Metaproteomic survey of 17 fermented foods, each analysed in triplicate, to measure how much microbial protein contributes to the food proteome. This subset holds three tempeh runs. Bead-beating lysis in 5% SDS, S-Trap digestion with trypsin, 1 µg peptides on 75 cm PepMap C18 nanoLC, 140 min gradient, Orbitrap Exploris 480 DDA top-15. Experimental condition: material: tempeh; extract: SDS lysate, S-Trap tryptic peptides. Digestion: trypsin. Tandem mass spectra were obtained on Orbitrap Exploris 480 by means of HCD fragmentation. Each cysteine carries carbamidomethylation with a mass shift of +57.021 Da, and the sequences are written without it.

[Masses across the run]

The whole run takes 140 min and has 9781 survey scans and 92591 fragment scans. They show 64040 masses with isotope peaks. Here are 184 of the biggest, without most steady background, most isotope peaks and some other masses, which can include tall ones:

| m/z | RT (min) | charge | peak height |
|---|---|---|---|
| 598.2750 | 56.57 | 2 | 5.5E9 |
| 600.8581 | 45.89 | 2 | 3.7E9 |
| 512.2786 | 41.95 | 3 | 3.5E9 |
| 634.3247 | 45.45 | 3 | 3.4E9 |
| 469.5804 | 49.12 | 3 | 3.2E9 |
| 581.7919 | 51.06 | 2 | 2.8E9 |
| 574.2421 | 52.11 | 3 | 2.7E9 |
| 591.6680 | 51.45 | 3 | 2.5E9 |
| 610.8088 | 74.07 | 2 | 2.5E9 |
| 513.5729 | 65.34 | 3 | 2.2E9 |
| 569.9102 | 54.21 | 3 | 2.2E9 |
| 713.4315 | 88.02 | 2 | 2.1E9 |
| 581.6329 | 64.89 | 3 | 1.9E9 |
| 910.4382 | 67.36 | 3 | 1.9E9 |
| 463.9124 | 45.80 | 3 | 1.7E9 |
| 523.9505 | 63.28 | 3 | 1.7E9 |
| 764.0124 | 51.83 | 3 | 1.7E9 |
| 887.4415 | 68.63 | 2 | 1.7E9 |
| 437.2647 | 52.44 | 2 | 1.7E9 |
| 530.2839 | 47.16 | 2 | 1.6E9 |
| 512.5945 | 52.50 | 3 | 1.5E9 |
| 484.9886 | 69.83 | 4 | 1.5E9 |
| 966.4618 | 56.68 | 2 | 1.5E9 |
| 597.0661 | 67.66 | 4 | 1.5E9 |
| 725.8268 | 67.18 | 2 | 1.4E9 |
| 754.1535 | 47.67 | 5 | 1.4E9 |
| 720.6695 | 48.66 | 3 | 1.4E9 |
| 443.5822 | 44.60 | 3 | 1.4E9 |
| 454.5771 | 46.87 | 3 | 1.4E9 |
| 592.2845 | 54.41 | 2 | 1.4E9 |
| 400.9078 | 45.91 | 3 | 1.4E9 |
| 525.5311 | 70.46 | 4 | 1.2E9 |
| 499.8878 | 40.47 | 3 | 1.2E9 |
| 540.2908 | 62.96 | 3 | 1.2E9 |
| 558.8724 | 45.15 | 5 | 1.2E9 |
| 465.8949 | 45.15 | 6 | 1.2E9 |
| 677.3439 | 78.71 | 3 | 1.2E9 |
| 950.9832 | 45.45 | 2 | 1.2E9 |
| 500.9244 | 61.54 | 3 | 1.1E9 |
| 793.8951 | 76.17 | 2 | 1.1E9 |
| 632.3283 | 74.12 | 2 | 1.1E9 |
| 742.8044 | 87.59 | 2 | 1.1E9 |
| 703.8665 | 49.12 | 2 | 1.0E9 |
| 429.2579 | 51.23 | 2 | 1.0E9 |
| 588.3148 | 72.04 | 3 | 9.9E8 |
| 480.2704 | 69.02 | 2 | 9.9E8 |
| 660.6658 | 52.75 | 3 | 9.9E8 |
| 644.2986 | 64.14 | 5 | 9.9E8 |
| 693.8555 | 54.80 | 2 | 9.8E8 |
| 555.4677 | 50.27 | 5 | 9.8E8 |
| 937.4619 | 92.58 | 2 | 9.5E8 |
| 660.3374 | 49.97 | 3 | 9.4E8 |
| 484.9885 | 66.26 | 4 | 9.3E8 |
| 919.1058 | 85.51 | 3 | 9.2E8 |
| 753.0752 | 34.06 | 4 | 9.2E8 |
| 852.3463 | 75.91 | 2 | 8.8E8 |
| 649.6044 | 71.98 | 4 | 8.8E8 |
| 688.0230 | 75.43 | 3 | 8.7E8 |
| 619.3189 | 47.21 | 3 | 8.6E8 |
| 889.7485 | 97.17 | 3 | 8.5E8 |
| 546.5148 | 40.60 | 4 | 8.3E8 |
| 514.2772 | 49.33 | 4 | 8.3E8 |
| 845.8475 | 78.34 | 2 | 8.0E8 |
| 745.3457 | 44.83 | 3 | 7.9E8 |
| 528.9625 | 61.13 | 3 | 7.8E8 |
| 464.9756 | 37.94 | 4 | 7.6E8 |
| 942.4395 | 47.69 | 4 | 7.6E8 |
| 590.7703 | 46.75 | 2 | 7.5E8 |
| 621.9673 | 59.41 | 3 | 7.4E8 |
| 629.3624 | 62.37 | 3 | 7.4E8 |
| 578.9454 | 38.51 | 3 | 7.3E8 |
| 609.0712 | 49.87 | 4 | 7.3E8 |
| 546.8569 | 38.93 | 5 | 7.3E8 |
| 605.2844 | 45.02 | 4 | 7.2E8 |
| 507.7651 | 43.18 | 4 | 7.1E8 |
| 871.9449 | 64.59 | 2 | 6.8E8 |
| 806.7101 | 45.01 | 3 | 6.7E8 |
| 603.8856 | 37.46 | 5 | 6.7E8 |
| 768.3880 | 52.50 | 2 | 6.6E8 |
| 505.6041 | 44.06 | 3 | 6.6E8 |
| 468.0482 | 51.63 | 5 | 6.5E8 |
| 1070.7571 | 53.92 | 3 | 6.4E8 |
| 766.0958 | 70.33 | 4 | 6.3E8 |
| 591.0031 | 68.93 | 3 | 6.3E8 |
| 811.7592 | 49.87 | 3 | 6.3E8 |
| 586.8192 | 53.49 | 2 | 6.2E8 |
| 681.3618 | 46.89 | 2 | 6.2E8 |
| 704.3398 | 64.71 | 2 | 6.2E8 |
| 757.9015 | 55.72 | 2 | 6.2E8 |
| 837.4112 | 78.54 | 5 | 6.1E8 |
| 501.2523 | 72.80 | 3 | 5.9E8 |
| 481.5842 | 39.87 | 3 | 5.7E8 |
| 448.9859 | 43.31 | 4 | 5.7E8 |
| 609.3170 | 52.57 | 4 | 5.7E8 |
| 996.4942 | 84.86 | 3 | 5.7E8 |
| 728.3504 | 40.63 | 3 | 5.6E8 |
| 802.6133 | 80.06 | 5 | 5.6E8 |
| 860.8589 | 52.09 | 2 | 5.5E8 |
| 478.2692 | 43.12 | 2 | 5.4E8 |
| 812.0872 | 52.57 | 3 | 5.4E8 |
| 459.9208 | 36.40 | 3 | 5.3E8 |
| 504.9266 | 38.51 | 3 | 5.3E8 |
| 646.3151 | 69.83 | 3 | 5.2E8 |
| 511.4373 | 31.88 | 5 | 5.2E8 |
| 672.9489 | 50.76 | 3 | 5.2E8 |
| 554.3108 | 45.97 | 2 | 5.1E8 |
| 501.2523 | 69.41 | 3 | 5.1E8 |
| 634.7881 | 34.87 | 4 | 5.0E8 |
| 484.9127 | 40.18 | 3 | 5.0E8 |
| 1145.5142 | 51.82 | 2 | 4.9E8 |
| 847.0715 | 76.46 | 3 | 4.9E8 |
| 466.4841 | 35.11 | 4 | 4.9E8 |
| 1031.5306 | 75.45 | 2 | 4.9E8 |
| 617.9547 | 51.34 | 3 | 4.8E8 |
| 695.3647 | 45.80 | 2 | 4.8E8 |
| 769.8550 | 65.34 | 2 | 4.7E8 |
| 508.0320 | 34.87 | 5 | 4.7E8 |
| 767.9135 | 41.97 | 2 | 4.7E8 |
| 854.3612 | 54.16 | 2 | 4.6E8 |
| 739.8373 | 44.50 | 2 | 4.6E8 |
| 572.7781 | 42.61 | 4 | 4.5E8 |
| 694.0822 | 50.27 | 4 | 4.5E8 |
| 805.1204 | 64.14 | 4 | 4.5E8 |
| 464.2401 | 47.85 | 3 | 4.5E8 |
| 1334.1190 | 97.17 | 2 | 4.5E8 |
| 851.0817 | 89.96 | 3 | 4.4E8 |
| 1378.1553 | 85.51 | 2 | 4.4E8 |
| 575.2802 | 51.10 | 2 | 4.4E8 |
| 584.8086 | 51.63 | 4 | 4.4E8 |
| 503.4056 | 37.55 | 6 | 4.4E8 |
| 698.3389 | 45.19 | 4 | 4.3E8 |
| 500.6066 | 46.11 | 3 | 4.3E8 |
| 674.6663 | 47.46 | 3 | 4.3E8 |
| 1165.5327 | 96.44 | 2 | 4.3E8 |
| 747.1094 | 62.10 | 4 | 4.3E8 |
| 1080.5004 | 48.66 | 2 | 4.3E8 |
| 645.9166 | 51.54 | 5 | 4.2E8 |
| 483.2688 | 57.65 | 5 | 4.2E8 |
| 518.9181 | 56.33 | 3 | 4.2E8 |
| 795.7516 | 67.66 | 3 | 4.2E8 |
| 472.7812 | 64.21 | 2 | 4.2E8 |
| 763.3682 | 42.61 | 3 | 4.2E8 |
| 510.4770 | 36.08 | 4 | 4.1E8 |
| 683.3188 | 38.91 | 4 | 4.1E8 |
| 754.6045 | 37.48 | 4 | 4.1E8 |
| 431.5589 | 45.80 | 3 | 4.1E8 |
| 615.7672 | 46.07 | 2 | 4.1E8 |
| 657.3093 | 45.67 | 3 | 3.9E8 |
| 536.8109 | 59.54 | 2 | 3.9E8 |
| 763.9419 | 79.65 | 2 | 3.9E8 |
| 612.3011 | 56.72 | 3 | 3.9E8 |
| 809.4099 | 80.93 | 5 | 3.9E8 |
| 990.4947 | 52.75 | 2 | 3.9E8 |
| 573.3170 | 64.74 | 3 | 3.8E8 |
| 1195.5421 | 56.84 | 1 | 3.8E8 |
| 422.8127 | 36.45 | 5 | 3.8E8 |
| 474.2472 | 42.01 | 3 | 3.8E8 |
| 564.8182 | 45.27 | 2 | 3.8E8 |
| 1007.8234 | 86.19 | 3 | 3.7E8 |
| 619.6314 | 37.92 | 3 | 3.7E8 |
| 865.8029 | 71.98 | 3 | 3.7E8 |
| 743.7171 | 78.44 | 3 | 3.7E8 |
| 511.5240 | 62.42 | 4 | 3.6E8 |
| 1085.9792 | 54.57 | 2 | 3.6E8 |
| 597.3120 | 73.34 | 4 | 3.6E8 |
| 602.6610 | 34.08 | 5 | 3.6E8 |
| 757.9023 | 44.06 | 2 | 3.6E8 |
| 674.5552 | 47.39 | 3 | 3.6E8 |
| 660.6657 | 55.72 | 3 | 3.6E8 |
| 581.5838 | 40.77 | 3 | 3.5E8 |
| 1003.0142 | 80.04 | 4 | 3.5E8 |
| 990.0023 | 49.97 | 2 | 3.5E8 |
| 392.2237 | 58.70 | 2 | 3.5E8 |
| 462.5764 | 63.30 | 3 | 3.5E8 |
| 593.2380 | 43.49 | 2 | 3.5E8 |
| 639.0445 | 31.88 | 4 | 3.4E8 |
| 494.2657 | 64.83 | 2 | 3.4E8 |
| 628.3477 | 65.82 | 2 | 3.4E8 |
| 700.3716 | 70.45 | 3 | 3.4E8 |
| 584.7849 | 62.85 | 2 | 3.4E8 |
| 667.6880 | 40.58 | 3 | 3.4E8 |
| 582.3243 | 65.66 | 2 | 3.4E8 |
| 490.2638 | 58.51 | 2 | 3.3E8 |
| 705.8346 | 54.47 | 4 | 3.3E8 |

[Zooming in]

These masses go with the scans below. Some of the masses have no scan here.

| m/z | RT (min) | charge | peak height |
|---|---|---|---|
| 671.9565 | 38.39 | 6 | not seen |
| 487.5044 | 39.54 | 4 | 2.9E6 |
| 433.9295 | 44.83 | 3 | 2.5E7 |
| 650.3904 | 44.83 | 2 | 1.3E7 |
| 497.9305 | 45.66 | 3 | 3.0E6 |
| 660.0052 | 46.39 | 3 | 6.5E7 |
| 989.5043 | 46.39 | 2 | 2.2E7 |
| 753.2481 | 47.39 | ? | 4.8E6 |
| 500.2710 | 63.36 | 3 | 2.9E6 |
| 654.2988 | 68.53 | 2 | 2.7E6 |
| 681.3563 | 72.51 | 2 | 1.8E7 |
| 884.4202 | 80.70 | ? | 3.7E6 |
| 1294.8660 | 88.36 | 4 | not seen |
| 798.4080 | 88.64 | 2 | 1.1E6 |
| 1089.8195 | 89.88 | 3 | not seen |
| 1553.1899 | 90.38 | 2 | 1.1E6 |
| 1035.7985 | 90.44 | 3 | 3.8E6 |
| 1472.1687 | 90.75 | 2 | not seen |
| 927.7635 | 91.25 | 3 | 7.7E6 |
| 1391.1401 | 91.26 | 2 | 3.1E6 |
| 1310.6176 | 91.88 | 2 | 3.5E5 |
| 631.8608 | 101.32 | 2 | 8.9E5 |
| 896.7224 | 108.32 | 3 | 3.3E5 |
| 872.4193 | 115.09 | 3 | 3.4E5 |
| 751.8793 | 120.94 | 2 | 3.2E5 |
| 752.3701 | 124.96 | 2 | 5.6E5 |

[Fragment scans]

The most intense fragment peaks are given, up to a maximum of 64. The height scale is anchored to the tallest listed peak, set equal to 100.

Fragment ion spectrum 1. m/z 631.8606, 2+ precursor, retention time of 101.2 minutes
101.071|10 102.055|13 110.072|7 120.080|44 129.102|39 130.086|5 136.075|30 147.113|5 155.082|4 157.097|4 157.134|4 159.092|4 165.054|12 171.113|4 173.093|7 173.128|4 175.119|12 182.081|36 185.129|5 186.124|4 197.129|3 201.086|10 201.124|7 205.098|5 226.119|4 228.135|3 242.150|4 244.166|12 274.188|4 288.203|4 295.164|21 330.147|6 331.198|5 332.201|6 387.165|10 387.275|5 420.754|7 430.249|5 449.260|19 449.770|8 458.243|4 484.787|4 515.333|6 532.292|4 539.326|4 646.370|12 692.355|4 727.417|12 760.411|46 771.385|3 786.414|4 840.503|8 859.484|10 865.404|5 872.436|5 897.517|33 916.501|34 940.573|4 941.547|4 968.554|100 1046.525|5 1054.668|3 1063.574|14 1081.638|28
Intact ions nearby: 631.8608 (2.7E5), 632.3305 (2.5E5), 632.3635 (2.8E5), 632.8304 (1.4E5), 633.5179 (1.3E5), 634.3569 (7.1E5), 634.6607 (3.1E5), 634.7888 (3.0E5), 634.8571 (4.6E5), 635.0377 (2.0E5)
Peak annotations:
968.554 → b10
120.080 → imm(F)
182.081 → y1
897.517 → b9
136.075 → imm(Y)
1081.638 → b11
295.164 → y2
449.260 → b9++
727.417 → b7
840.503 → b8
201.124 → internal SI
420.754 → b8++
430.249 → b4
185.129 → internal AL
484.787 → b10++
242.150 → internal LGA
186.124 → b2
173.128 → internal SI-CO
171.113 → internal LG
157.134 → internal AL-CO
155.082 → internal GP
Sequence: KGPFPSILGALY - confident, 99%
Probably co-isolated: EAFGVNMQIVR (2+), giving y1 175.119, b2 201.086, y2 274.188, y3 387.275, y4 515.333, y5 646.370, y6 760.411, y7 859.484, y8 916.501, y9 1063.574

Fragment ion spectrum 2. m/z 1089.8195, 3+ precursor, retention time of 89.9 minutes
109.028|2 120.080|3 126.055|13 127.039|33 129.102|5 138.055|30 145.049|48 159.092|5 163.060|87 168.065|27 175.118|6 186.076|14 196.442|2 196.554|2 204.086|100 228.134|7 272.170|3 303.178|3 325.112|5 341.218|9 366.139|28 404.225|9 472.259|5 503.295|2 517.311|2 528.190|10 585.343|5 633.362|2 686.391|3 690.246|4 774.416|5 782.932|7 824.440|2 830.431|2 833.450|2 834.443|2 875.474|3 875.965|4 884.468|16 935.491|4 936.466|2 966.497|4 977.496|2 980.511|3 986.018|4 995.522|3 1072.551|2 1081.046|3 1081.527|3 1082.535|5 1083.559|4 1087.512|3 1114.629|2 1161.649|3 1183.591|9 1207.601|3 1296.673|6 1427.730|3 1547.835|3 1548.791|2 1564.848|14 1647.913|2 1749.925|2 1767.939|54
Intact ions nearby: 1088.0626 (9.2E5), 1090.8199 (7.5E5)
Peak annotations:
204.086 → ox HexNAc
1767.939 → Y1
138.055 → ox HexNAc fragment
366.139 → ox HexHexNAc
168.065 → ox HexNAc-2H2O
884.468 → Y1++
186.076 → ox HexNAc-H2O
1564.848 → Y0
528.190 → ox Hex2HexNAc
404.225 → y3
341.218 → b3
782.932 → Y0++
228.134 → b2
175.118 → y1
472.259 → b4
585.343 → b5
986.018 → Y2++
1207.601 → y10-NH3
1161.649 → b10
686.391 → b6
303.178 → y2
120.080 → imm(F)
980.511 → y8
517.311 → y4
833.450 → b7
Sequence: LNLMLTFTN(HexNAc2Hex8)ITQR - fairly confident, 90%

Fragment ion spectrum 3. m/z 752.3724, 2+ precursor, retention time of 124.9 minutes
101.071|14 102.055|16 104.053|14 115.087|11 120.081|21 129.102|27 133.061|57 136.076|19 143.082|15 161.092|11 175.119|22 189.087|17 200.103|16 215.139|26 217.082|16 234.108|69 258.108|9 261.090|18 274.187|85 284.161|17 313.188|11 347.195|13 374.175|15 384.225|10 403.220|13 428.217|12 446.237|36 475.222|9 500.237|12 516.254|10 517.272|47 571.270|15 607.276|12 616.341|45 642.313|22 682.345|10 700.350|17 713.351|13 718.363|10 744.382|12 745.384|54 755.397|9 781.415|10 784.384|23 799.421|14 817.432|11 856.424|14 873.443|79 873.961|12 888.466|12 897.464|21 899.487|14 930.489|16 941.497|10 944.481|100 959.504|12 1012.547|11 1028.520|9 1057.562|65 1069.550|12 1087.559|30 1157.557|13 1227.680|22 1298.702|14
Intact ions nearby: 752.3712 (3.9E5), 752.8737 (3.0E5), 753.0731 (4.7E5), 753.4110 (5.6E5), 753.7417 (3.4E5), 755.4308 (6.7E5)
Peak annotations:
944.481 → y9-NH3
234.108 → y2
1057.562 → y10-NH3
133.061 → y1
784.384 → b9
642.313 → b7
897.464 → b10
102.055 → imm(E)
217.082 → y2-NH3
374.175 → internal IME
143.082 → b2
104.053 → imm(M)
1157.557 → b12
347.195 → y3
713.351 → b8
607.276 → y5
115.087 → a2
475.222 → internal MELT
1028.520 → b11
258.108 → b3
Sequence: AAN(deam)GDIVAAIMELTN - fairly confident, 95%

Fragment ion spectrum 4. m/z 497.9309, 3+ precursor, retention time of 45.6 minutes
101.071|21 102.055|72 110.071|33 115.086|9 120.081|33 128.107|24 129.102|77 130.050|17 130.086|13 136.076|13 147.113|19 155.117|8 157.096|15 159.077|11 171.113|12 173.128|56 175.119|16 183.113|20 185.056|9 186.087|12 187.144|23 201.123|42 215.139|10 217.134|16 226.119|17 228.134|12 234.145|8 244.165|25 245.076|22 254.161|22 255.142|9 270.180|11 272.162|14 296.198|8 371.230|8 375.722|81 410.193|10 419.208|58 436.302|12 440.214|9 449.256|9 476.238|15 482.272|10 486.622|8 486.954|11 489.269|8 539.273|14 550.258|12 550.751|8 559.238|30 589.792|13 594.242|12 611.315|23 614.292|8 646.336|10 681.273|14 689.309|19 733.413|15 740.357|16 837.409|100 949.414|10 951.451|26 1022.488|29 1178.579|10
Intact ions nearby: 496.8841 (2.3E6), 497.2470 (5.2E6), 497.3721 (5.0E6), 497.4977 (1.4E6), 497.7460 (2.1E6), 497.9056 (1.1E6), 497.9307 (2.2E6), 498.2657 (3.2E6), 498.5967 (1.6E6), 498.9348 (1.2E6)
Peak annotations:
837.409 → y7
129.102 → y1-H2O
102.055 → imm(E)
419.208 → y7++
173.128 → a2
201.123 → b2
110.071 → imm(H)
1022.488 → y9
951.451 → y8
244.165 → y2
611.315 → y5
187.144 → internal TL-CO
183.113 → b2-H2O
147.113 → y1
740.357 → y6
157.096 → internal GV
272.162 → internal TLG
589.792 → y11++
130.086 → y1-NH3
228.134 → internal GVA
171.113 → internal LG
186.087 → internal AN
270.180 → internal LGV
646.336 → y12++
482.272 → y4
1178.579 → y11
215.139 → internal TL
296.198 → b3-H2O
371.230 → b4
Sequence: VTLGVANPEETHPK - confident, 99%

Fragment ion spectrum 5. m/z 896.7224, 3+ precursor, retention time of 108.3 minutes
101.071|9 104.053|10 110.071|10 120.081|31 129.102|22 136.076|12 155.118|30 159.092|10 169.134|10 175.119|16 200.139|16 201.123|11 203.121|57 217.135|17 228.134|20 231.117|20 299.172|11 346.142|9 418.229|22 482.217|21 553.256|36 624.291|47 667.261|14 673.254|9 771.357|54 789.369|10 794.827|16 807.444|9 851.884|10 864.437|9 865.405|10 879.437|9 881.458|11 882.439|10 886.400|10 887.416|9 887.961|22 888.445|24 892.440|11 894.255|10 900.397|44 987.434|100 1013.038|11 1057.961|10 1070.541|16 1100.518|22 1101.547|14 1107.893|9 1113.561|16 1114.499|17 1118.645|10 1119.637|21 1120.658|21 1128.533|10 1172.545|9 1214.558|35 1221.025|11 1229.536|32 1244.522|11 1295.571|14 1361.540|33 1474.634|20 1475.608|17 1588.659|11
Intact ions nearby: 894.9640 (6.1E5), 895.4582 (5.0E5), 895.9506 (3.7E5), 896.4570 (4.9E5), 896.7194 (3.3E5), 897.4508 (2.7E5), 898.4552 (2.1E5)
Peak annotations:
987.434 → y8
203.121 → a2
771.357 → y6
624.291 → y5
900.397 → y7
553.256 → y4
1214.558 → y10
1361.540 → b12
1229.536 → y21++
120.081 → imm(F)
1100.518 → y9
482.217 → y3
231.117 → b2
1474.634 → b13
228.134 → internal IN
1114.499 → y19++
175.119 → y1
200.139 → internal IN-CO
794.827 → b14++
1221.025 → y21-NH3++
201.123 → internal LS
1588.659 → b14
110.071 → imm(H)
104.053 → imm(M)
1057.961 → y18++
346.142 → b3
Sequence: VMDDLDTDHDGFINLSEFAAFCR - fairly confident, 90%

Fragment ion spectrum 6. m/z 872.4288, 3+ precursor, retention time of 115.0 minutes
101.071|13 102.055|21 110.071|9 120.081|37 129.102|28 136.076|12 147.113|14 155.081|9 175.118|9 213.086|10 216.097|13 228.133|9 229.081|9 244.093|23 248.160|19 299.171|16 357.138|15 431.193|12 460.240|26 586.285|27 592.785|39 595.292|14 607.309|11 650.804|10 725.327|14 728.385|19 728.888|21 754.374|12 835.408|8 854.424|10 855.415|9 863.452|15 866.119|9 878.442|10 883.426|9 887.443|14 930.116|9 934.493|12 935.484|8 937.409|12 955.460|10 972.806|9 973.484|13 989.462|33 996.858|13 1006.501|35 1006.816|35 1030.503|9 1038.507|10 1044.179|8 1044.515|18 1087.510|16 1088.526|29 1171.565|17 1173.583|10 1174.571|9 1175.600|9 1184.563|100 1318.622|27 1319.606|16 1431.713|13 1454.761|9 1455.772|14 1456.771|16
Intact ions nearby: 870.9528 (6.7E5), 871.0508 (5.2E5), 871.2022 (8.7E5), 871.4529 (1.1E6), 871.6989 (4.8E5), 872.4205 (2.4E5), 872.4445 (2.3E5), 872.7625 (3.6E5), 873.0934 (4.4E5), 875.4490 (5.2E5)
Peak annotations:
1184.563 → y10
592.785 → y10++
120.081 → imm(F)
989.462 → b10
1088.526 → b11
129.102 → y1-H2O
1318.622 → b13
460.240 → y4
102.055 → imm(E)
248.160 → y2
1171.565 → b12-H2O
1087.510 → y9
147.113 → y1
725.327 → internal PGFEFF
1431.713 → b14
136.076 → imm(Y)
754.374 → y6
431.193 → internal PGFE
607.309 → y5
213.086 → internal PD
155.081 → internal PG
228.133 → internal GVA
883.426 → y7
Sequence: YPIGVASEGDVTELPGFEFFPDTK - fairly confident, 90%

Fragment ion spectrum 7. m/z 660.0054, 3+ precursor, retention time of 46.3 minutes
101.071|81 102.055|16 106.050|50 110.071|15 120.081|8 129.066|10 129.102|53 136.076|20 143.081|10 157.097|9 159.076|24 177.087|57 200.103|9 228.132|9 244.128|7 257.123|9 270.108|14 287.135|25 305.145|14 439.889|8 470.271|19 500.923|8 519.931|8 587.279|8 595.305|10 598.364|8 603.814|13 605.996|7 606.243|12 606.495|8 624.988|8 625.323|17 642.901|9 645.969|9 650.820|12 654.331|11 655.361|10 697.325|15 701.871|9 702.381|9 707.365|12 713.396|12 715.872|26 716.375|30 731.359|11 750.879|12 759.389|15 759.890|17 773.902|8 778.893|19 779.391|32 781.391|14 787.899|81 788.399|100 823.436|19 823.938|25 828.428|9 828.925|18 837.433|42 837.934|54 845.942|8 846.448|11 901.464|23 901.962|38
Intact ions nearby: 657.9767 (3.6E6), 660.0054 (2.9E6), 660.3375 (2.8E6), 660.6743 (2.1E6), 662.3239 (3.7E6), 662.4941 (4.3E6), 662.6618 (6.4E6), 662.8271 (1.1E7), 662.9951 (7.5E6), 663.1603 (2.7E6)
Peak annotations:
788.399 → b14++ M+1
101.071 → imm(Q)
787.899 → b14++
177.087 → y2
837.934 → b15++ M+1
129.102 → internal GV-CO
106.050 → y1
837.433 → b15++
901.962 → b16++ M+1
779.391 → b14-NH3++
716.375 → b12++ M+1
715.872 → b12++
287.135 → y3-H2O
159.076 → y2-H2O
901.464 → b16++
136.076 → imm(Y)
470.271 → b4
778.893 → b14-H2O++
828.925 → b15-NH3++
759.890 → b13++ M+1
102.055 → imm(E)
759.389 → b13++
305.145 → y3
650.820 → b11-NH3++
707.365 → b12-NH3++
713.396 → b6
750.879 → b13-NH3++
654.331 → prec-NH3+++
595.305 → b10++
228.132 → internal VQ
200.103 → internal QA
257.123 → internal QQ
157.097 → internal GV
828.428 → b15-H2O++
598.364 → b5
244.128 → internal KD
Sequence: AREIKDYGQQQISGVQAS - confident, 99%

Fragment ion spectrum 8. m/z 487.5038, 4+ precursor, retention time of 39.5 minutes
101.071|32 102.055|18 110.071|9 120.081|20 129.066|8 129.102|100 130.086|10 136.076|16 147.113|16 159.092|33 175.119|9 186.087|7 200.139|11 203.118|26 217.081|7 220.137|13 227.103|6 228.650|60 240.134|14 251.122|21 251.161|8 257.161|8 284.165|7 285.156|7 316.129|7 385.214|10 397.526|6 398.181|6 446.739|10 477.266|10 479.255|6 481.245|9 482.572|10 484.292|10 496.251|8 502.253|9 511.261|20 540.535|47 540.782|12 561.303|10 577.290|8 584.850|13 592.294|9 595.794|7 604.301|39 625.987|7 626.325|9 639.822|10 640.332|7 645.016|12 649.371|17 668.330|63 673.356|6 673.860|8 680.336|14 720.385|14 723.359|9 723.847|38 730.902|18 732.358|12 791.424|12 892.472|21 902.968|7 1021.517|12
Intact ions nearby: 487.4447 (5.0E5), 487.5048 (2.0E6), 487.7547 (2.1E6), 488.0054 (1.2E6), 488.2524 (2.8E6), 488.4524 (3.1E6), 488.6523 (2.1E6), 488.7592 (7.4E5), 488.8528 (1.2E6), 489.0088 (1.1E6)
Peak annotations:
129.102 → y1-H2O
668.330 → y12++
604.301 → y10++
723.847 → y13-NH3++
159.092 → imm(W)
101.071 → imm(Q)
892.472 → y8
511.261 → y9++
102.055 → imm(E)
147.113 → y1
720.385 → y6
732.358 → y13++
791.424 → y7
1021.517 → y9
200.139 → b2
446.739 → y8++
484.292 → b5
639.822 → y11++
477.266 → y4
130.086 → y1-NH3
723.359 → y13-H2O++
592.294 → y5
502.253 → y9-H2O++
626.325 → y17+++ M+1
257.161 → y2-H2O
285.156 → internal QGV
625.987 → y17+++
Sequence: AKQGVQGAWETAKDTTQK - confident, 99%

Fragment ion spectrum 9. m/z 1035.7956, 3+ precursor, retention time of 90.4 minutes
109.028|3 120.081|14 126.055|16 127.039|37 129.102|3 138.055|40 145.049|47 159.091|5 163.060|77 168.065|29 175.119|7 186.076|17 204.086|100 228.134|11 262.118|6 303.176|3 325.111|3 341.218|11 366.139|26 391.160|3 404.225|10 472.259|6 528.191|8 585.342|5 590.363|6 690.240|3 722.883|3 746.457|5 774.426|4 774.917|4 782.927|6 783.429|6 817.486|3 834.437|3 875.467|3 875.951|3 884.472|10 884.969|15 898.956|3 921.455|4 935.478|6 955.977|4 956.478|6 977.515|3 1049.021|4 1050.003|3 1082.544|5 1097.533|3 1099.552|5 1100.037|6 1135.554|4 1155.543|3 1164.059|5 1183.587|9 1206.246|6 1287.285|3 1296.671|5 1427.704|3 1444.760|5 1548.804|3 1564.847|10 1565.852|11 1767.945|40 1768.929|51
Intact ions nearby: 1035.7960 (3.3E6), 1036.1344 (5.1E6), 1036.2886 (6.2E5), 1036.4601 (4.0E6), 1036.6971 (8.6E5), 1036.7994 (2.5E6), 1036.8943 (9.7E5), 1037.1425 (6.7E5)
Peak annotations:
204.086 → ox HexNAc
138.055 → ox HexNAc fragment
168.065 → ox HexNAc-2H2O
366.139 → ox HexHexNAc
186.076 → ox HexNAc-H2O
884.969 → Y1++ M+1
120.081 → imm(F)
1565.852 → Y0 M+1
341.218 → b3
228.134 → b2
884.472 → Y1++
404.225 → y3
1564.847 → Y0
528.191 → ox Hex2HexNAc
175.119 → y1
783.429 → Y0++ M+1
782.927 → Y0++
472.259 → b4
585.342 → b5
303.176 → y2
Sequence: LNLMLTFTN(HexNAc2Hex7)ITQR - fairly confident, 90%

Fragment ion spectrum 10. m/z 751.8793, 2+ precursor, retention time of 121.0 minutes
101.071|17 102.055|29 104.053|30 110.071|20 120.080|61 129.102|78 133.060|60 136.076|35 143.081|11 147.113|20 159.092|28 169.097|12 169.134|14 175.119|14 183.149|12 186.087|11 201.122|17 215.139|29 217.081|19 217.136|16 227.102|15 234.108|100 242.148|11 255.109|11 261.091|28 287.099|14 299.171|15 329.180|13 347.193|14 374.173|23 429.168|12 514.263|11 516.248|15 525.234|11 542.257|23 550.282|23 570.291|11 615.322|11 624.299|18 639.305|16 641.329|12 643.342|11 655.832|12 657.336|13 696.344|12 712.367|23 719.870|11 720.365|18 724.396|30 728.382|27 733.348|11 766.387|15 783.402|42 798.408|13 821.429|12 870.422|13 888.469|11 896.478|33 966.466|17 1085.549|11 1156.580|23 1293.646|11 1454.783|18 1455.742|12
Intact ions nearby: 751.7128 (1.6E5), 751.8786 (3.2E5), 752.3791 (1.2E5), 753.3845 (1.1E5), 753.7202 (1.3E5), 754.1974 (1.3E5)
Against scan 3, this peptide measures about 0.99 Da lighter. Shared peaks include that scan's b2, y1, y2 and y3. Moved by the same mass: scan 3's b7 to 641.329, b8 to 712.367, b9 to 783.402, b10 to 896.478, b12 to 1156.580.
Peak annotations:
234.108 → y2
133.060 → y1
783.402 → b9
896.478 → b10
104.053 → imm(M)
102.055 → imm(E)
712.367 → b8
1156.580 → b12
374.173 → internal IME
542.257 → b6
217.081 → y2-NH3
624.299 → b7-NH3
720.365 → y6
766.387 → b9-NH3
347.193 → y3
287.099 → internal NGD
329.180 → y3-H2O
641.329 → b7
429.168 → b5
525.234 → b6-NH3
143.081 → b2
514.263 → a6
242.148 → internal VAA
Sequence: AANGDIVAAIMELTN - confident, 99%

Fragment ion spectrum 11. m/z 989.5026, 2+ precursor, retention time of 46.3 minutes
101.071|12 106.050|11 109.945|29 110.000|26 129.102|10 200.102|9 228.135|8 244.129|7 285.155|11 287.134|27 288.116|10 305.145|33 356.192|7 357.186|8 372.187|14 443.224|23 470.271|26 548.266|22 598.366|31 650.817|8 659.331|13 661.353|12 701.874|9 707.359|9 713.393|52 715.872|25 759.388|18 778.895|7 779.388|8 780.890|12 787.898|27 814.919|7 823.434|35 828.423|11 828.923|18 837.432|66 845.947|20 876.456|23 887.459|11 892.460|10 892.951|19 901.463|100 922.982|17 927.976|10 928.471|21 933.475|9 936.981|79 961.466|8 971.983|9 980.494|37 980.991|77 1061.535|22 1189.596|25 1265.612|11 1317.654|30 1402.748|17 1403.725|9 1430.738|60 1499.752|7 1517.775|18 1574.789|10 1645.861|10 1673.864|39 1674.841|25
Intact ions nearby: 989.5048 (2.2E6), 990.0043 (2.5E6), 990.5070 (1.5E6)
The same neutral mass as scan 7, at another charge and at about the same time. Shared peaks include scan 7's b6, b12++, b13++, b14++, b15++, b16++, y1 and y3.
Peak annotations:
901.463 → b16++
936.981 → b17++
980.991 → prec-NH3++
837.432 → b15++
1430.738 → b12
713.393 → b6
1673.864 → b15
980.494 → prec-H2O++
305.145 → y3
598.366 → b5
1317.654 → b11
787.898 → b14++
287.134 → y3-H2O
470.271 → b4
1189.596 → b10
715.872 → b12++
443.224 → y5-H2O
876.456 → b7
1061.535 → b9
548.266 → y6
928.471 → b17-NH3++
892.951 → b16-NH3++
759.388 → b13++
1517.775 → b13
828.923 → b15-NH3++
1402.748 → a12
372.187 → internal SGVQ
659.331 → b11++
661.353 → y7
101.071 → imm(Q)
106.050 → y1
285.155 → internal GVQ
828.423 → b15-H2O++
1265.612 → y12
1645.861 → a15
892.460 → b16-H2O++
288.116 → y3-NH3
927.976 → b17-H2O++
1574.789 → b14
200.102 → internal QA
933.475 → b8
707.359 → b12-NH3++
228.135 → internal VQ
357.186 → b3
650.817 → b11-NH3++
779.388 → b14-NH3++
778.895 → b14-H2O++
244.129 → internal KD
356.192 → internal GVQA
1499.752 → b13-H2O
Sequence: AREIKDYGQQQISGVQAS - confident, 99%

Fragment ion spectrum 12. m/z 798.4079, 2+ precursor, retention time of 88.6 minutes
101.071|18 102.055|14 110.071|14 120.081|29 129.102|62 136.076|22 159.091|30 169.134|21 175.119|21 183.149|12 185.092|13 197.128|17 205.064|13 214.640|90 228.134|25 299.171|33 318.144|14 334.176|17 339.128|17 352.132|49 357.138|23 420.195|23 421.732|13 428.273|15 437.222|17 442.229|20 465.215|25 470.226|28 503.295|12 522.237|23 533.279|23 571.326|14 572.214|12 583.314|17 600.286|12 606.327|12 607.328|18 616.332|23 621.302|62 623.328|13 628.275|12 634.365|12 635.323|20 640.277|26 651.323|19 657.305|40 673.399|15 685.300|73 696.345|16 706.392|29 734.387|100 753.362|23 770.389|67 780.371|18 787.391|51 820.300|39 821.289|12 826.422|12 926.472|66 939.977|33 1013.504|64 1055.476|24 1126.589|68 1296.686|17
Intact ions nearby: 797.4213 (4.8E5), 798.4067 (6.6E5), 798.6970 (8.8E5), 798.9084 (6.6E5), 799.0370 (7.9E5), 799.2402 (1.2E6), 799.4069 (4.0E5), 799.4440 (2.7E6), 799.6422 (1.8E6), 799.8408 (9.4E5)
Peak annotations:
1126.589 → y9
926.472 → y7
1013.504 → y8
470.226 → b5
357.138 → b4
136.076 → imm(Y)
175.119 → y1
442.229 → a5
339.128 → b4-H2O
1296.686 → y11
583.314 → b6
185.092 → a2
Sequence: DPSGILSPYTYNLR - fairly confident, 90%

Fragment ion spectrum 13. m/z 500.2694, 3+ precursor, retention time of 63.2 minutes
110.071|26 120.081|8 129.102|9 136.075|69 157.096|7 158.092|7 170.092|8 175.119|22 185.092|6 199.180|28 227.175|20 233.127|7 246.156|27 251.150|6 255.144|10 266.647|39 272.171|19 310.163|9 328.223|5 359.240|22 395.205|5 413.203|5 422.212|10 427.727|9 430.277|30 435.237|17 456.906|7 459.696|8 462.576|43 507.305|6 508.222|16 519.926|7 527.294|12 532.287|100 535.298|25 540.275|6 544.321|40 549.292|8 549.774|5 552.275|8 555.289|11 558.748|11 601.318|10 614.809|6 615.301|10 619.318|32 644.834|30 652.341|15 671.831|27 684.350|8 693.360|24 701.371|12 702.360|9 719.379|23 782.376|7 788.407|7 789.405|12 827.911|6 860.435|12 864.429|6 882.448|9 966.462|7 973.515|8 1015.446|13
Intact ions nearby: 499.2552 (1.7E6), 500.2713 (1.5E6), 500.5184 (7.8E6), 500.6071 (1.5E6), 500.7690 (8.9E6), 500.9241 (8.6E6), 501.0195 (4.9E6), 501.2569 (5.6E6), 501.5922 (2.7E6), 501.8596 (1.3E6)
Peak annotations:
462.576 → y12+++
693.360 → y12++
175.119 → y1
789.405 → b8
427.727 → y7++
702.360 → b7
120.081 → imm(F)
684.350 → b7-H2O
966.462 → y8-NH3
158.092 → y1-NH3
328.223 → b3
Sequence: ITLTSEGSIKM(ox)FR - leaning, 70% / IIYHAPRAEICR - doubtful, 10% / none of these - doubtful, 20%
Probably co-isolated: NGLHLPSYSPYPR (3+), giving y2 272.171, b4 422.212, y3 435.237, y4 532.287, b5 535.298, y5 619.318, b7 719.379, b8 882.448

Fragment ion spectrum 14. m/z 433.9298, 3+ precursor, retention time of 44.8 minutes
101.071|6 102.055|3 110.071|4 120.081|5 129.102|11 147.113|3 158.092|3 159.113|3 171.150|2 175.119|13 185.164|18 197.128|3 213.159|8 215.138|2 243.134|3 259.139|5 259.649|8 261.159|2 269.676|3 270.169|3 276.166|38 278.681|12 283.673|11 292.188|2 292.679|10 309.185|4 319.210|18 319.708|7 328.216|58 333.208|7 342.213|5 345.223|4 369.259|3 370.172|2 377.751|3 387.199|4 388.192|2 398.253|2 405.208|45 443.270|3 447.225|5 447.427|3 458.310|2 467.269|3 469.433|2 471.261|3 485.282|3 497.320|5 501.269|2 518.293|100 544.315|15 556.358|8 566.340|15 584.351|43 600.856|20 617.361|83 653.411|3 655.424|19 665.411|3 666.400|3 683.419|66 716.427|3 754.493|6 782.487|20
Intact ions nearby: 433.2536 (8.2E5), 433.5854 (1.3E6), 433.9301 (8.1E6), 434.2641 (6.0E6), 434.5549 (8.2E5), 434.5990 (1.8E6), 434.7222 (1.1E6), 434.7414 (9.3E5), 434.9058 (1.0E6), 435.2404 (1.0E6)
Peak annotations:
518.293 → y4
617.361 → y5
683.419 → b6
405.208 → y3
584.351 → b5
276.166 → y2
782.487 → b7
600.856 → y10++
655.424 → a6
185.164 → a2
544.315 → y9++
566.340 → b5-H2O
175.119 → y1
283.673 → b5-H2O++
292.679 → b5++
556.358 → a5
259.649 → y4++
213.159 → b2
333.208 → b6-H2O++
101.071 → imm(Q)
754.493 → a7
259.139 → y2-NH3
342.213 → b6++
497.320 → b4
309.185 → y5++
387.199 → y3-H2O
369.259 → b3
665.411 → b6-H2O
158.092 → y1-NH3
243.134 → internal LE
485.282 → internal LRQS
102.055 → imm(E)
716.427 → y6
215.138 → internal LE-CO
501.269 → y4-NH3
398.253 → internal LRQ
Sequence: VLRQSVVLETR - confident, 99%

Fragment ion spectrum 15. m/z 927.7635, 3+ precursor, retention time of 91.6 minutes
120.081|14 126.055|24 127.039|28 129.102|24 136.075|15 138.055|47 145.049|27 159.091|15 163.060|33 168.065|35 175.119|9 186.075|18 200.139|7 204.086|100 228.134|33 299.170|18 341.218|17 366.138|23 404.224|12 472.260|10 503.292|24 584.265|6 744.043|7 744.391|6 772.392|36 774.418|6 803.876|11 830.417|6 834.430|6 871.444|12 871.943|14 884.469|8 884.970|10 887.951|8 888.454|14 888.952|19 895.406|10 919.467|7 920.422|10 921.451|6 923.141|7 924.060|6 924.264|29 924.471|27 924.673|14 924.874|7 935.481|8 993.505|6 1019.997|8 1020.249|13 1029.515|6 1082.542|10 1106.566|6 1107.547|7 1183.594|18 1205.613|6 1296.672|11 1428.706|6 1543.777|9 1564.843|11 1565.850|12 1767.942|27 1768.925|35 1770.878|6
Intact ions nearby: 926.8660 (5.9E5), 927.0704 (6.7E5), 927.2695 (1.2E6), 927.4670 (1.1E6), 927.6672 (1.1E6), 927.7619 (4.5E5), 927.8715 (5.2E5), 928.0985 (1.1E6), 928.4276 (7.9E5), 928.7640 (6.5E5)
Peak annotations:
204.086 → ox HexNAc
138.055 → ox HexNAc fragment
168.065 → ox HexNAc-2H2O
228.134 → b2
1767.942 → Y1
366.138 → ox HexHexNAc
186.075 → ox HexNAc-H2O
341.218 → b3
120.081 → imm(F)
1565.850 → Y0 M+1
404.224 → y3
1564.843 → Y0
884.970 → Y1++ M+1
472.260 → b4
175.119 → y1
884.469 → Y1++
200.139 → a2
Sequence: LNLMLTFTN(HexNAc2Hex5)ITQR - fairly confident, 90%

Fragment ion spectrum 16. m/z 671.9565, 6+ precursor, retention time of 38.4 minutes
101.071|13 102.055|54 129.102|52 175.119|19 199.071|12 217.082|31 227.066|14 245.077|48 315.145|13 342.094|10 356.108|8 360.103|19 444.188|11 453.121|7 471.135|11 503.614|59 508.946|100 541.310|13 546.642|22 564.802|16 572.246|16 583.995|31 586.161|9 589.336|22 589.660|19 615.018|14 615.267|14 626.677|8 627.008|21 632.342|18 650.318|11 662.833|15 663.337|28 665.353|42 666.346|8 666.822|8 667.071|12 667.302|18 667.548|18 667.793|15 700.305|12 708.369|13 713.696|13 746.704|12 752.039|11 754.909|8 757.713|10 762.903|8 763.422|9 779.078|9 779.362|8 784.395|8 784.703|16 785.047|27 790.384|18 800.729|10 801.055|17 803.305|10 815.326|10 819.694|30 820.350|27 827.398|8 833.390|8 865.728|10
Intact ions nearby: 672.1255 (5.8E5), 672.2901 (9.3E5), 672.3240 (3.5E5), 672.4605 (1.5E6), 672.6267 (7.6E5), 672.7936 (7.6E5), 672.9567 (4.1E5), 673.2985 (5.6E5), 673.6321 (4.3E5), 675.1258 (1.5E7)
Peak annotations: no ion series assigned
Sequence: no reliable match

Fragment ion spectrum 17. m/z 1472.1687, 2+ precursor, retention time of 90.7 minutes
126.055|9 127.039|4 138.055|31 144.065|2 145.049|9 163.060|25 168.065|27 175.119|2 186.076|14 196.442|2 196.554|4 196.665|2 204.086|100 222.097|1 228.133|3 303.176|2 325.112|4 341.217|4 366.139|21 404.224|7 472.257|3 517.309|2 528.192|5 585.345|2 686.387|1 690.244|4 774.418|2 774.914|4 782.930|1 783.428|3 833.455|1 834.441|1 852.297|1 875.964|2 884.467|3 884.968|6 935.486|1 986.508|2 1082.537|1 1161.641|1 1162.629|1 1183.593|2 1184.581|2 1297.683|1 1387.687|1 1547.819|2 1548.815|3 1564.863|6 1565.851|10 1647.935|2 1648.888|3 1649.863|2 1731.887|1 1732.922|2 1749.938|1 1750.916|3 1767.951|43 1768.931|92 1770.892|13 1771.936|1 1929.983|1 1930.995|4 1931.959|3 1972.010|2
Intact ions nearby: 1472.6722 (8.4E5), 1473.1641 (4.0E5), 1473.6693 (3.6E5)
Peak annotations:
204.086 → ox HexNAc
138.055 → ox HexNAc fragment
168.065 → ox HexNAc-2H2O
366.139 → ox HexHexNAc
186.076 → ox HexNAc-H2O
404.224 → y3
884.968 → Y1++ M+1
528.192 → ox Hex2HexNAc
341.217 → b3
228.133 → b2
884.467 → Y1++
472.257 → b4
175.119 → y1
303.176 → y2
144.065 → ox HexNAc fragment
585.345 → b5
517.309 → y4
686.387 → b6
782.930 → Y0++
833.455 → b7
Sequence: LNLMLTFTN(HexNAc2Hex6)ITQR - fairly confident, 90%

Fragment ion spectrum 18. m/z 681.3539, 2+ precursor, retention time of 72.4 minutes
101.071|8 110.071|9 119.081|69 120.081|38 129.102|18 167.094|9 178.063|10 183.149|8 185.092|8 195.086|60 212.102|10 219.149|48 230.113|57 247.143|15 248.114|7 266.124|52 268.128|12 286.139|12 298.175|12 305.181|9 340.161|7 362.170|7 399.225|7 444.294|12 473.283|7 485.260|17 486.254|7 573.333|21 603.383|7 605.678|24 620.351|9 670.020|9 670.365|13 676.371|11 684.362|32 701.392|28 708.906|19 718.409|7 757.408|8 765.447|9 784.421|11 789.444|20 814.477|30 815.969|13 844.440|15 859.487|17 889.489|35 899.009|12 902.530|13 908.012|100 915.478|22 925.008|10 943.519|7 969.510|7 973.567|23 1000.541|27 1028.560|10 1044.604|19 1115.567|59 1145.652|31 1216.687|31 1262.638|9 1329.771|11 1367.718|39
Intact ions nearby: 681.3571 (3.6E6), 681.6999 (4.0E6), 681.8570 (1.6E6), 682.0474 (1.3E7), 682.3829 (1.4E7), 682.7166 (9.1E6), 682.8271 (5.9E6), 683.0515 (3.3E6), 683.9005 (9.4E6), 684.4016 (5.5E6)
Peak annotations:
1115.567 → y10
219.149 → a2
120.081 → imm(F)
684.362 → y6-NH3
814.477 → y7
701.392 → y6
1000.541 → y9
573.333 → y5
247.143 → b2
444.294 → y4
1262.638 → y11
101.071 → imm(Q)
362.170 → b3
399.225 → y7-NH3++
943.519 → y8
Sequence: VFDGELQEGRVL - confident, 99%

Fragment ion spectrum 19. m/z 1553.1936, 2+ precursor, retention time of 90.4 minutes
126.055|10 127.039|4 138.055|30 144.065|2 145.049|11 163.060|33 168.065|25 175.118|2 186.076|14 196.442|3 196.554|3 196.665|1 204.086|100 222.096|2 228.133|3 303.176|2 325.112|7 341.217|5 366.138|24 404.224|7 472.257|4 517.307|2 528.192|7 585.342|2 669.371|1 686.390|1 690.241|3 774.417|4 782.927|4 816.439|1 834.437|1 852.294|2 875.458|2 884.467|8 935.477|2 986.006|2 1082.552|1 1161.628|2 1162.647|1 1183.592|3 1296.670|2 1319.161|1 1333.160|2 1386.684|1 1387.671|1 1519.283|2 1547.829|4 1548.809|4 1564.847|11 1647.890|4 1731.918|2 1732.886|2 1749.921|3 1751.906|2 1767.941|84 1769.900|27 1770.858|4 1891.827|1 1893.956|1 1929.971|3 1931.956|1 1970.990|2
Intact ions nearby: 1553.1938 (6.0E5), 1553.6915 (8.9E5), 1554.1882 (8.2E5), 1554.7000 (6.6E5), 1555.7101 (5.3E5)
Peak annotations:
204.086 → ox HexNAc
138.055 → ox HexNAc fragment
168.065 → ox HexNAc-2H2O
366.138 → ox HexHexNAc
186.076 → ox HexNAc-H2O
1564.847 → Y0
884.467 → Y1++
404.224 → y3
528.192 → ox Hex2HexNAc
341.217 → b3
782.927 → Y0++
472.257 → b4
228.133 → b2
175.118 → y1
585.342 → b5
986.006 → Y2++
144.065 → ox HexNAc fragment
303.176 → y2
1161.628 → b10
517.307 → y4
1970.990 → Y2
686.390 → b6
Sequence: LNLMLTFTN(HexNAc2Hex7)ITQR - fairly confident, 90%

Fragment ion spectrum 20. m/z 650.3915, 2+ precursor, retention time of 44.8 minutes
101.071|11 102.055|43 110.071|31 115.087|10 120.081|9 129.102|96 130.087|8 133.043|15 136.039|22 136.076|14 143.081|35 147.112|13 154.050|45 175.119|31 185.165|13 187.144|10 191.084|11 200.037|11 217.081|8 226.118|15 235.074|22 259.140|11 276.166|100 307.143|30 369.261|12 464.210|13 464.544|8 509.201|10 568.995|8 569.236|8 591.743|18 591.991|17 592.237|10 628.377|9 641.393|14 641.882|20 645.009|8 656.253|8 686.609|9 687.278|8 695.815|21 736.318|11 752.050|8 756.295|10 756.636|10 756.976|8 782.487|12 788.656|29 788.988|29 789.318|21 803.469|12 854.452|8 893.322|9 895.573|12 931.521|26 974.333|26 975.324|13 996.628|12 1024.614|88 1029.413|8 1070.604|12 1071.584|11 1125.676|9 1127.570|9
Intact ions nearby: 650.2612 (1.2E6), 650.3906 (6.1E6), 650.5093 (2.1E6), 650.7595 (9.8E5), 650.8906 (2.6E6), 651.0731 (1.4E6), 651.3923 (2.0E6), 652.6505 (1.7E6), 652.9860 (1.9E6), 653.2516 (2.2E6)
The same neutral mass as scan 14, at another charge and at about the same time. Shared peaks include scan 14's b3, b7, y1 and y2.
Peak annotations:
276.166 → y2
1024.614 → b9
102.055 → imm(E)
175.119 → y1
931.521 → y8
641.882 → prec-NH3++
185.165 → a2
1070.604 → y9-NH3
895.573 → b8
803.469 → y7
369.261 → b3
782.487 → b7
101.071 → imm(Q)
259.140 → y2-NH3
Sequence: VLRQSVVLETR - confident, 99%

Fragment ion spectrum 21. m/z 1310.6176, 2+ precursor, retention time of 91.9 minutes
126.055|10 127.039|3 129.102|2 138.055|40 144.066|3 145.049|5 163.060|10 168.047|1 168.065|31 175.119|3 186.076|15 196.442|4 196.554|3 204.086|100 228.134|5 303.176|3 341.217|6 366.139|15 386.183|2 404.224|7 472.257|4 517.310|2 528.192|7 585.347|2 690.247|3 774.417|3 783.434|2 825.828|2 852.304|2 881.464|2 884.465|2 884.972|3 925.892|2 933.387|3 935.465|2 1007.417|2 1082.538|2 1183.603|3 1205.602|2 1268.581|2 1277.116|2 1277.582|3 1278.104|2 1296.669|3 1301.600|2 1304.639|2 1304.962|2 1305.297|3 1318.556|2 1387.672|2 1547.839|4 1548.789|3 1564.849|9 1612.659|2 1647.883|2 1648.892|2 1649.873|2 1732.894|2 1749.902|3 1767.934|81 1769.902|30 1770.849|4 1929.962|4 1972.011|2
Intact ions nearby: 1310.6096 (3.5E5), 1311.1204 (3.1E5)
Peak annotations:
204.086 → ox HexNAc
1767.934 → Y1
138.055 → ox HexNAc fragment
168.065 → ox HexNAc-2H2O
186.076 → ox HexNAc-H2O
366.139 → ox HexHexNAc
1564.849 → Y0
528.192 → ox Hex2HexNAc
404.224 → y3
341.217 → b3
228.134 → b2
472.257 → b4
884.972 → Y1++ M+1
144.066 → ox HexNAc fragment
175.119 → y1
303.176 → y2
884.465 → Y1++
517.310 → y4
585.347 → b5
Sequence: LNLMLTFTN(HexNAc2Hex4)ITQR selected as M+1 - fairly confident, 90%

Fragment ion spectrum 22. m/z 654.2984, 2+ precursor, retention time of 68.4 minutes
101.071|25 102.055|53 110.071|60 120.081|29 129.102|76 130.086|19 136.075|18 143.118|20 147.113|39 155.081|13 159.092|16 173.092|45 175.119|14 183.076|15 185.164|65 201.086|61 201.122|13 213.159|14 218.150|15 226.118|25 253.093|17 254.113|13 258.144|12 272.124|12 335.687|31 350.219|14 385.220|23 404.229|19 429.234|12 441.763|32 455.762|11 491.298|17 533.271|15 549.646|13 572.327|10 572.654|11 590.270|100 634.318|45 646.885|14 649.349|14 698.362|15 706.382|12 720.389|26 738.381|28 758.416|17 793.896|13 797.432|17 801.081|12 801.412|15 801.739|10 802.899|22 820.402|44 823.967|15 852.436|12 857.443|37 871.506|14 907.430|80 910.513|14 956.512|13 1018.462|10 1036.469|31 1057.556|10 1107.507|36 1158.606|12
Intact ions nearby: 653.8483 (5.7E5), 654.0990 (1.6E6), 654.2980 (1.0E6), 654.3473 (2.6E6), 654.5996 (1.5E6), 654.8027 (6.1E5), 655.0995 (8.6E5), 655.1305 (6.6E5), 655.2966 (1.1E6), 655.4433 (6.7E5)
Peak annotations:
907.430 → y7
129.102 → y1-H2O
201.086 → b2
102.055 → a1
173.092 → a2
634.318 → y5
820.402 → y6
147.113 → y1
1107.507 → y9
1036.469 → y8
130.086 → y1-NH3
404.229 → y3
159.092 → imm(W)
183.076 → b2-H2O
218.150 → y2
533.271 → y4
254.113 → b3-H2O
201.122 → y2-NH3
272.124 → b3
1018.462 → y8-H2O
Sequence: EAAESWTEWAK - confident, 99%

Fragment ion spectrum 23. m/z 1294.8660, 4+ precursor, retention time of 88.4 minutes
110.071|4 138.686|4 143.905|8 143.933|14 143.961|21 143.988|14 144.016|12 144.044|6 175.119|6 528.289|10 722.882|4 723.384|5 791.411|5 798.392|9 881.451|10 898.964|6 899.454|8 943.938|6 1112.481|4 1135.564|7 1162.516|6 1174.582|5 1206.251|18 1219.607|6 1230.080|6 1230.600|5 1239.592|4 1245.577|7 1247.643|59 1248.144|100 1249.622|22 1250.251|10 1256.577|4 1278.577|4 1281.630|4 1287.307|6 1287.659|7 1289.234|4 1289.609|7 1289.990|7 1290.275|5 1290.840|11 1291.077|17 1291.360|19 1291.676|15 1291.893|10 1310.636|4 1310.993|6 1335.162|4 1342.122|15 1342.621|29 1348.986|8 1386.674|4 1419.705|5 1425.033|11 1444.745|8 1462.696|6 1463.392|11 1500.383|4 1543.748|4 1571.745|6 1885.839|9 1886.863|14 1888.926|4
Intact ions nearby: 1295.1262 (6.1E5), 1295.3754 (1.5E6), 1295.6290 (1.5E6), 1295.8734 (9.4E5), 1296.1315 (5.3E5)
Peak annotations: no ion series assigned
Sequence: unidentified

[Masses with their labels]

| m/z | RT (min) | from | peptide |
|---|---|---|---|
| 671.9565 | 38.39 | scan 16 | unknown |
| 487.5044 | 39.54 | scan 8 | AKQGVQGAWETAKDTTQK |
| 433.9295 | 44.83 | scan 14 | VLRQSVVLETR |
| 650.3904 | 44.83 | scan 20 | VLRQSVVLETR |
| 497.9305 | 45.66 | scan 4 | VTLGVANPEETHPK |
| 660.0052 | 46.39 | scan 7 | AREIKDYGQQQISGVQAS |
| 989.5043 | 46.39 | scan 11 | AREIKDYGQQQISGVQAS |
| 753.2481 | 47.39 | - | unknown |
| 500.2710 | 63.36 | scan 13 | ITLTSEGSIKM(ox)FR (uncertain) |
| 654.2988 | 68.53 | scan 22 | EAAESWTEWAK |
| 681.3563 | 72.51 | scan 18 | VFDGELQEGRVL |
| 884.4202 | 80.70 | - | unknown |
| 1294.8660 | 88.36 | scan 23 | unknown |
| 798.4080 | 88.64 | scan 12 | DPSGILSPYTYNLR |
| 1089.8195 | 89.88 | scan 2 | LNLMLTFTN(HexNAc2Hex8)ITQR |
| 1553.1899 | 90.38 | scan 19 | LNLMLTFTN(HexNAc2Hex7)ITQR |
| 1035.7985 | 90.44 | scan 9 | LNLMLTFTN(HexNAc2Hex7)ITQR |
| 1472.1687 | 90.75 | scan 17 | LNLMLTFTN(HexNAc2Hex6)ITQR |
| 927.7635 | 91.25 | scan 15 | LNLMLTFTN(HexNAc2Hex5)ITQR |
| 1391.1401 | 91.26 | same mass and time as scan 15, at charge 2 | LNLMLTFTN(HexNAc2Hex5)ITQR |
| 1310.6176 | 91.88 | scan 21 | LNLMLTFTN(HexNAc2Hex4)ITQR selected as M+1 |
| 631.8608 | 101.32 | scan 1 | KGPFPSILGALY |
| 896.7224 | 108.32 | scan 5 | VMDDLDTDHDGFINLSEFAAFCR |
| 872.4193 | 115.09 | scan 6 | YPIGVASEGDVTELPGFEFFPDTK |
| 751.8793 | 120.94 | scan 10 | AANGDIVAAIMELTN |
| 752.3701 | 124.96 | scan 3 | AAN(deam)GDIVAAIMELTN |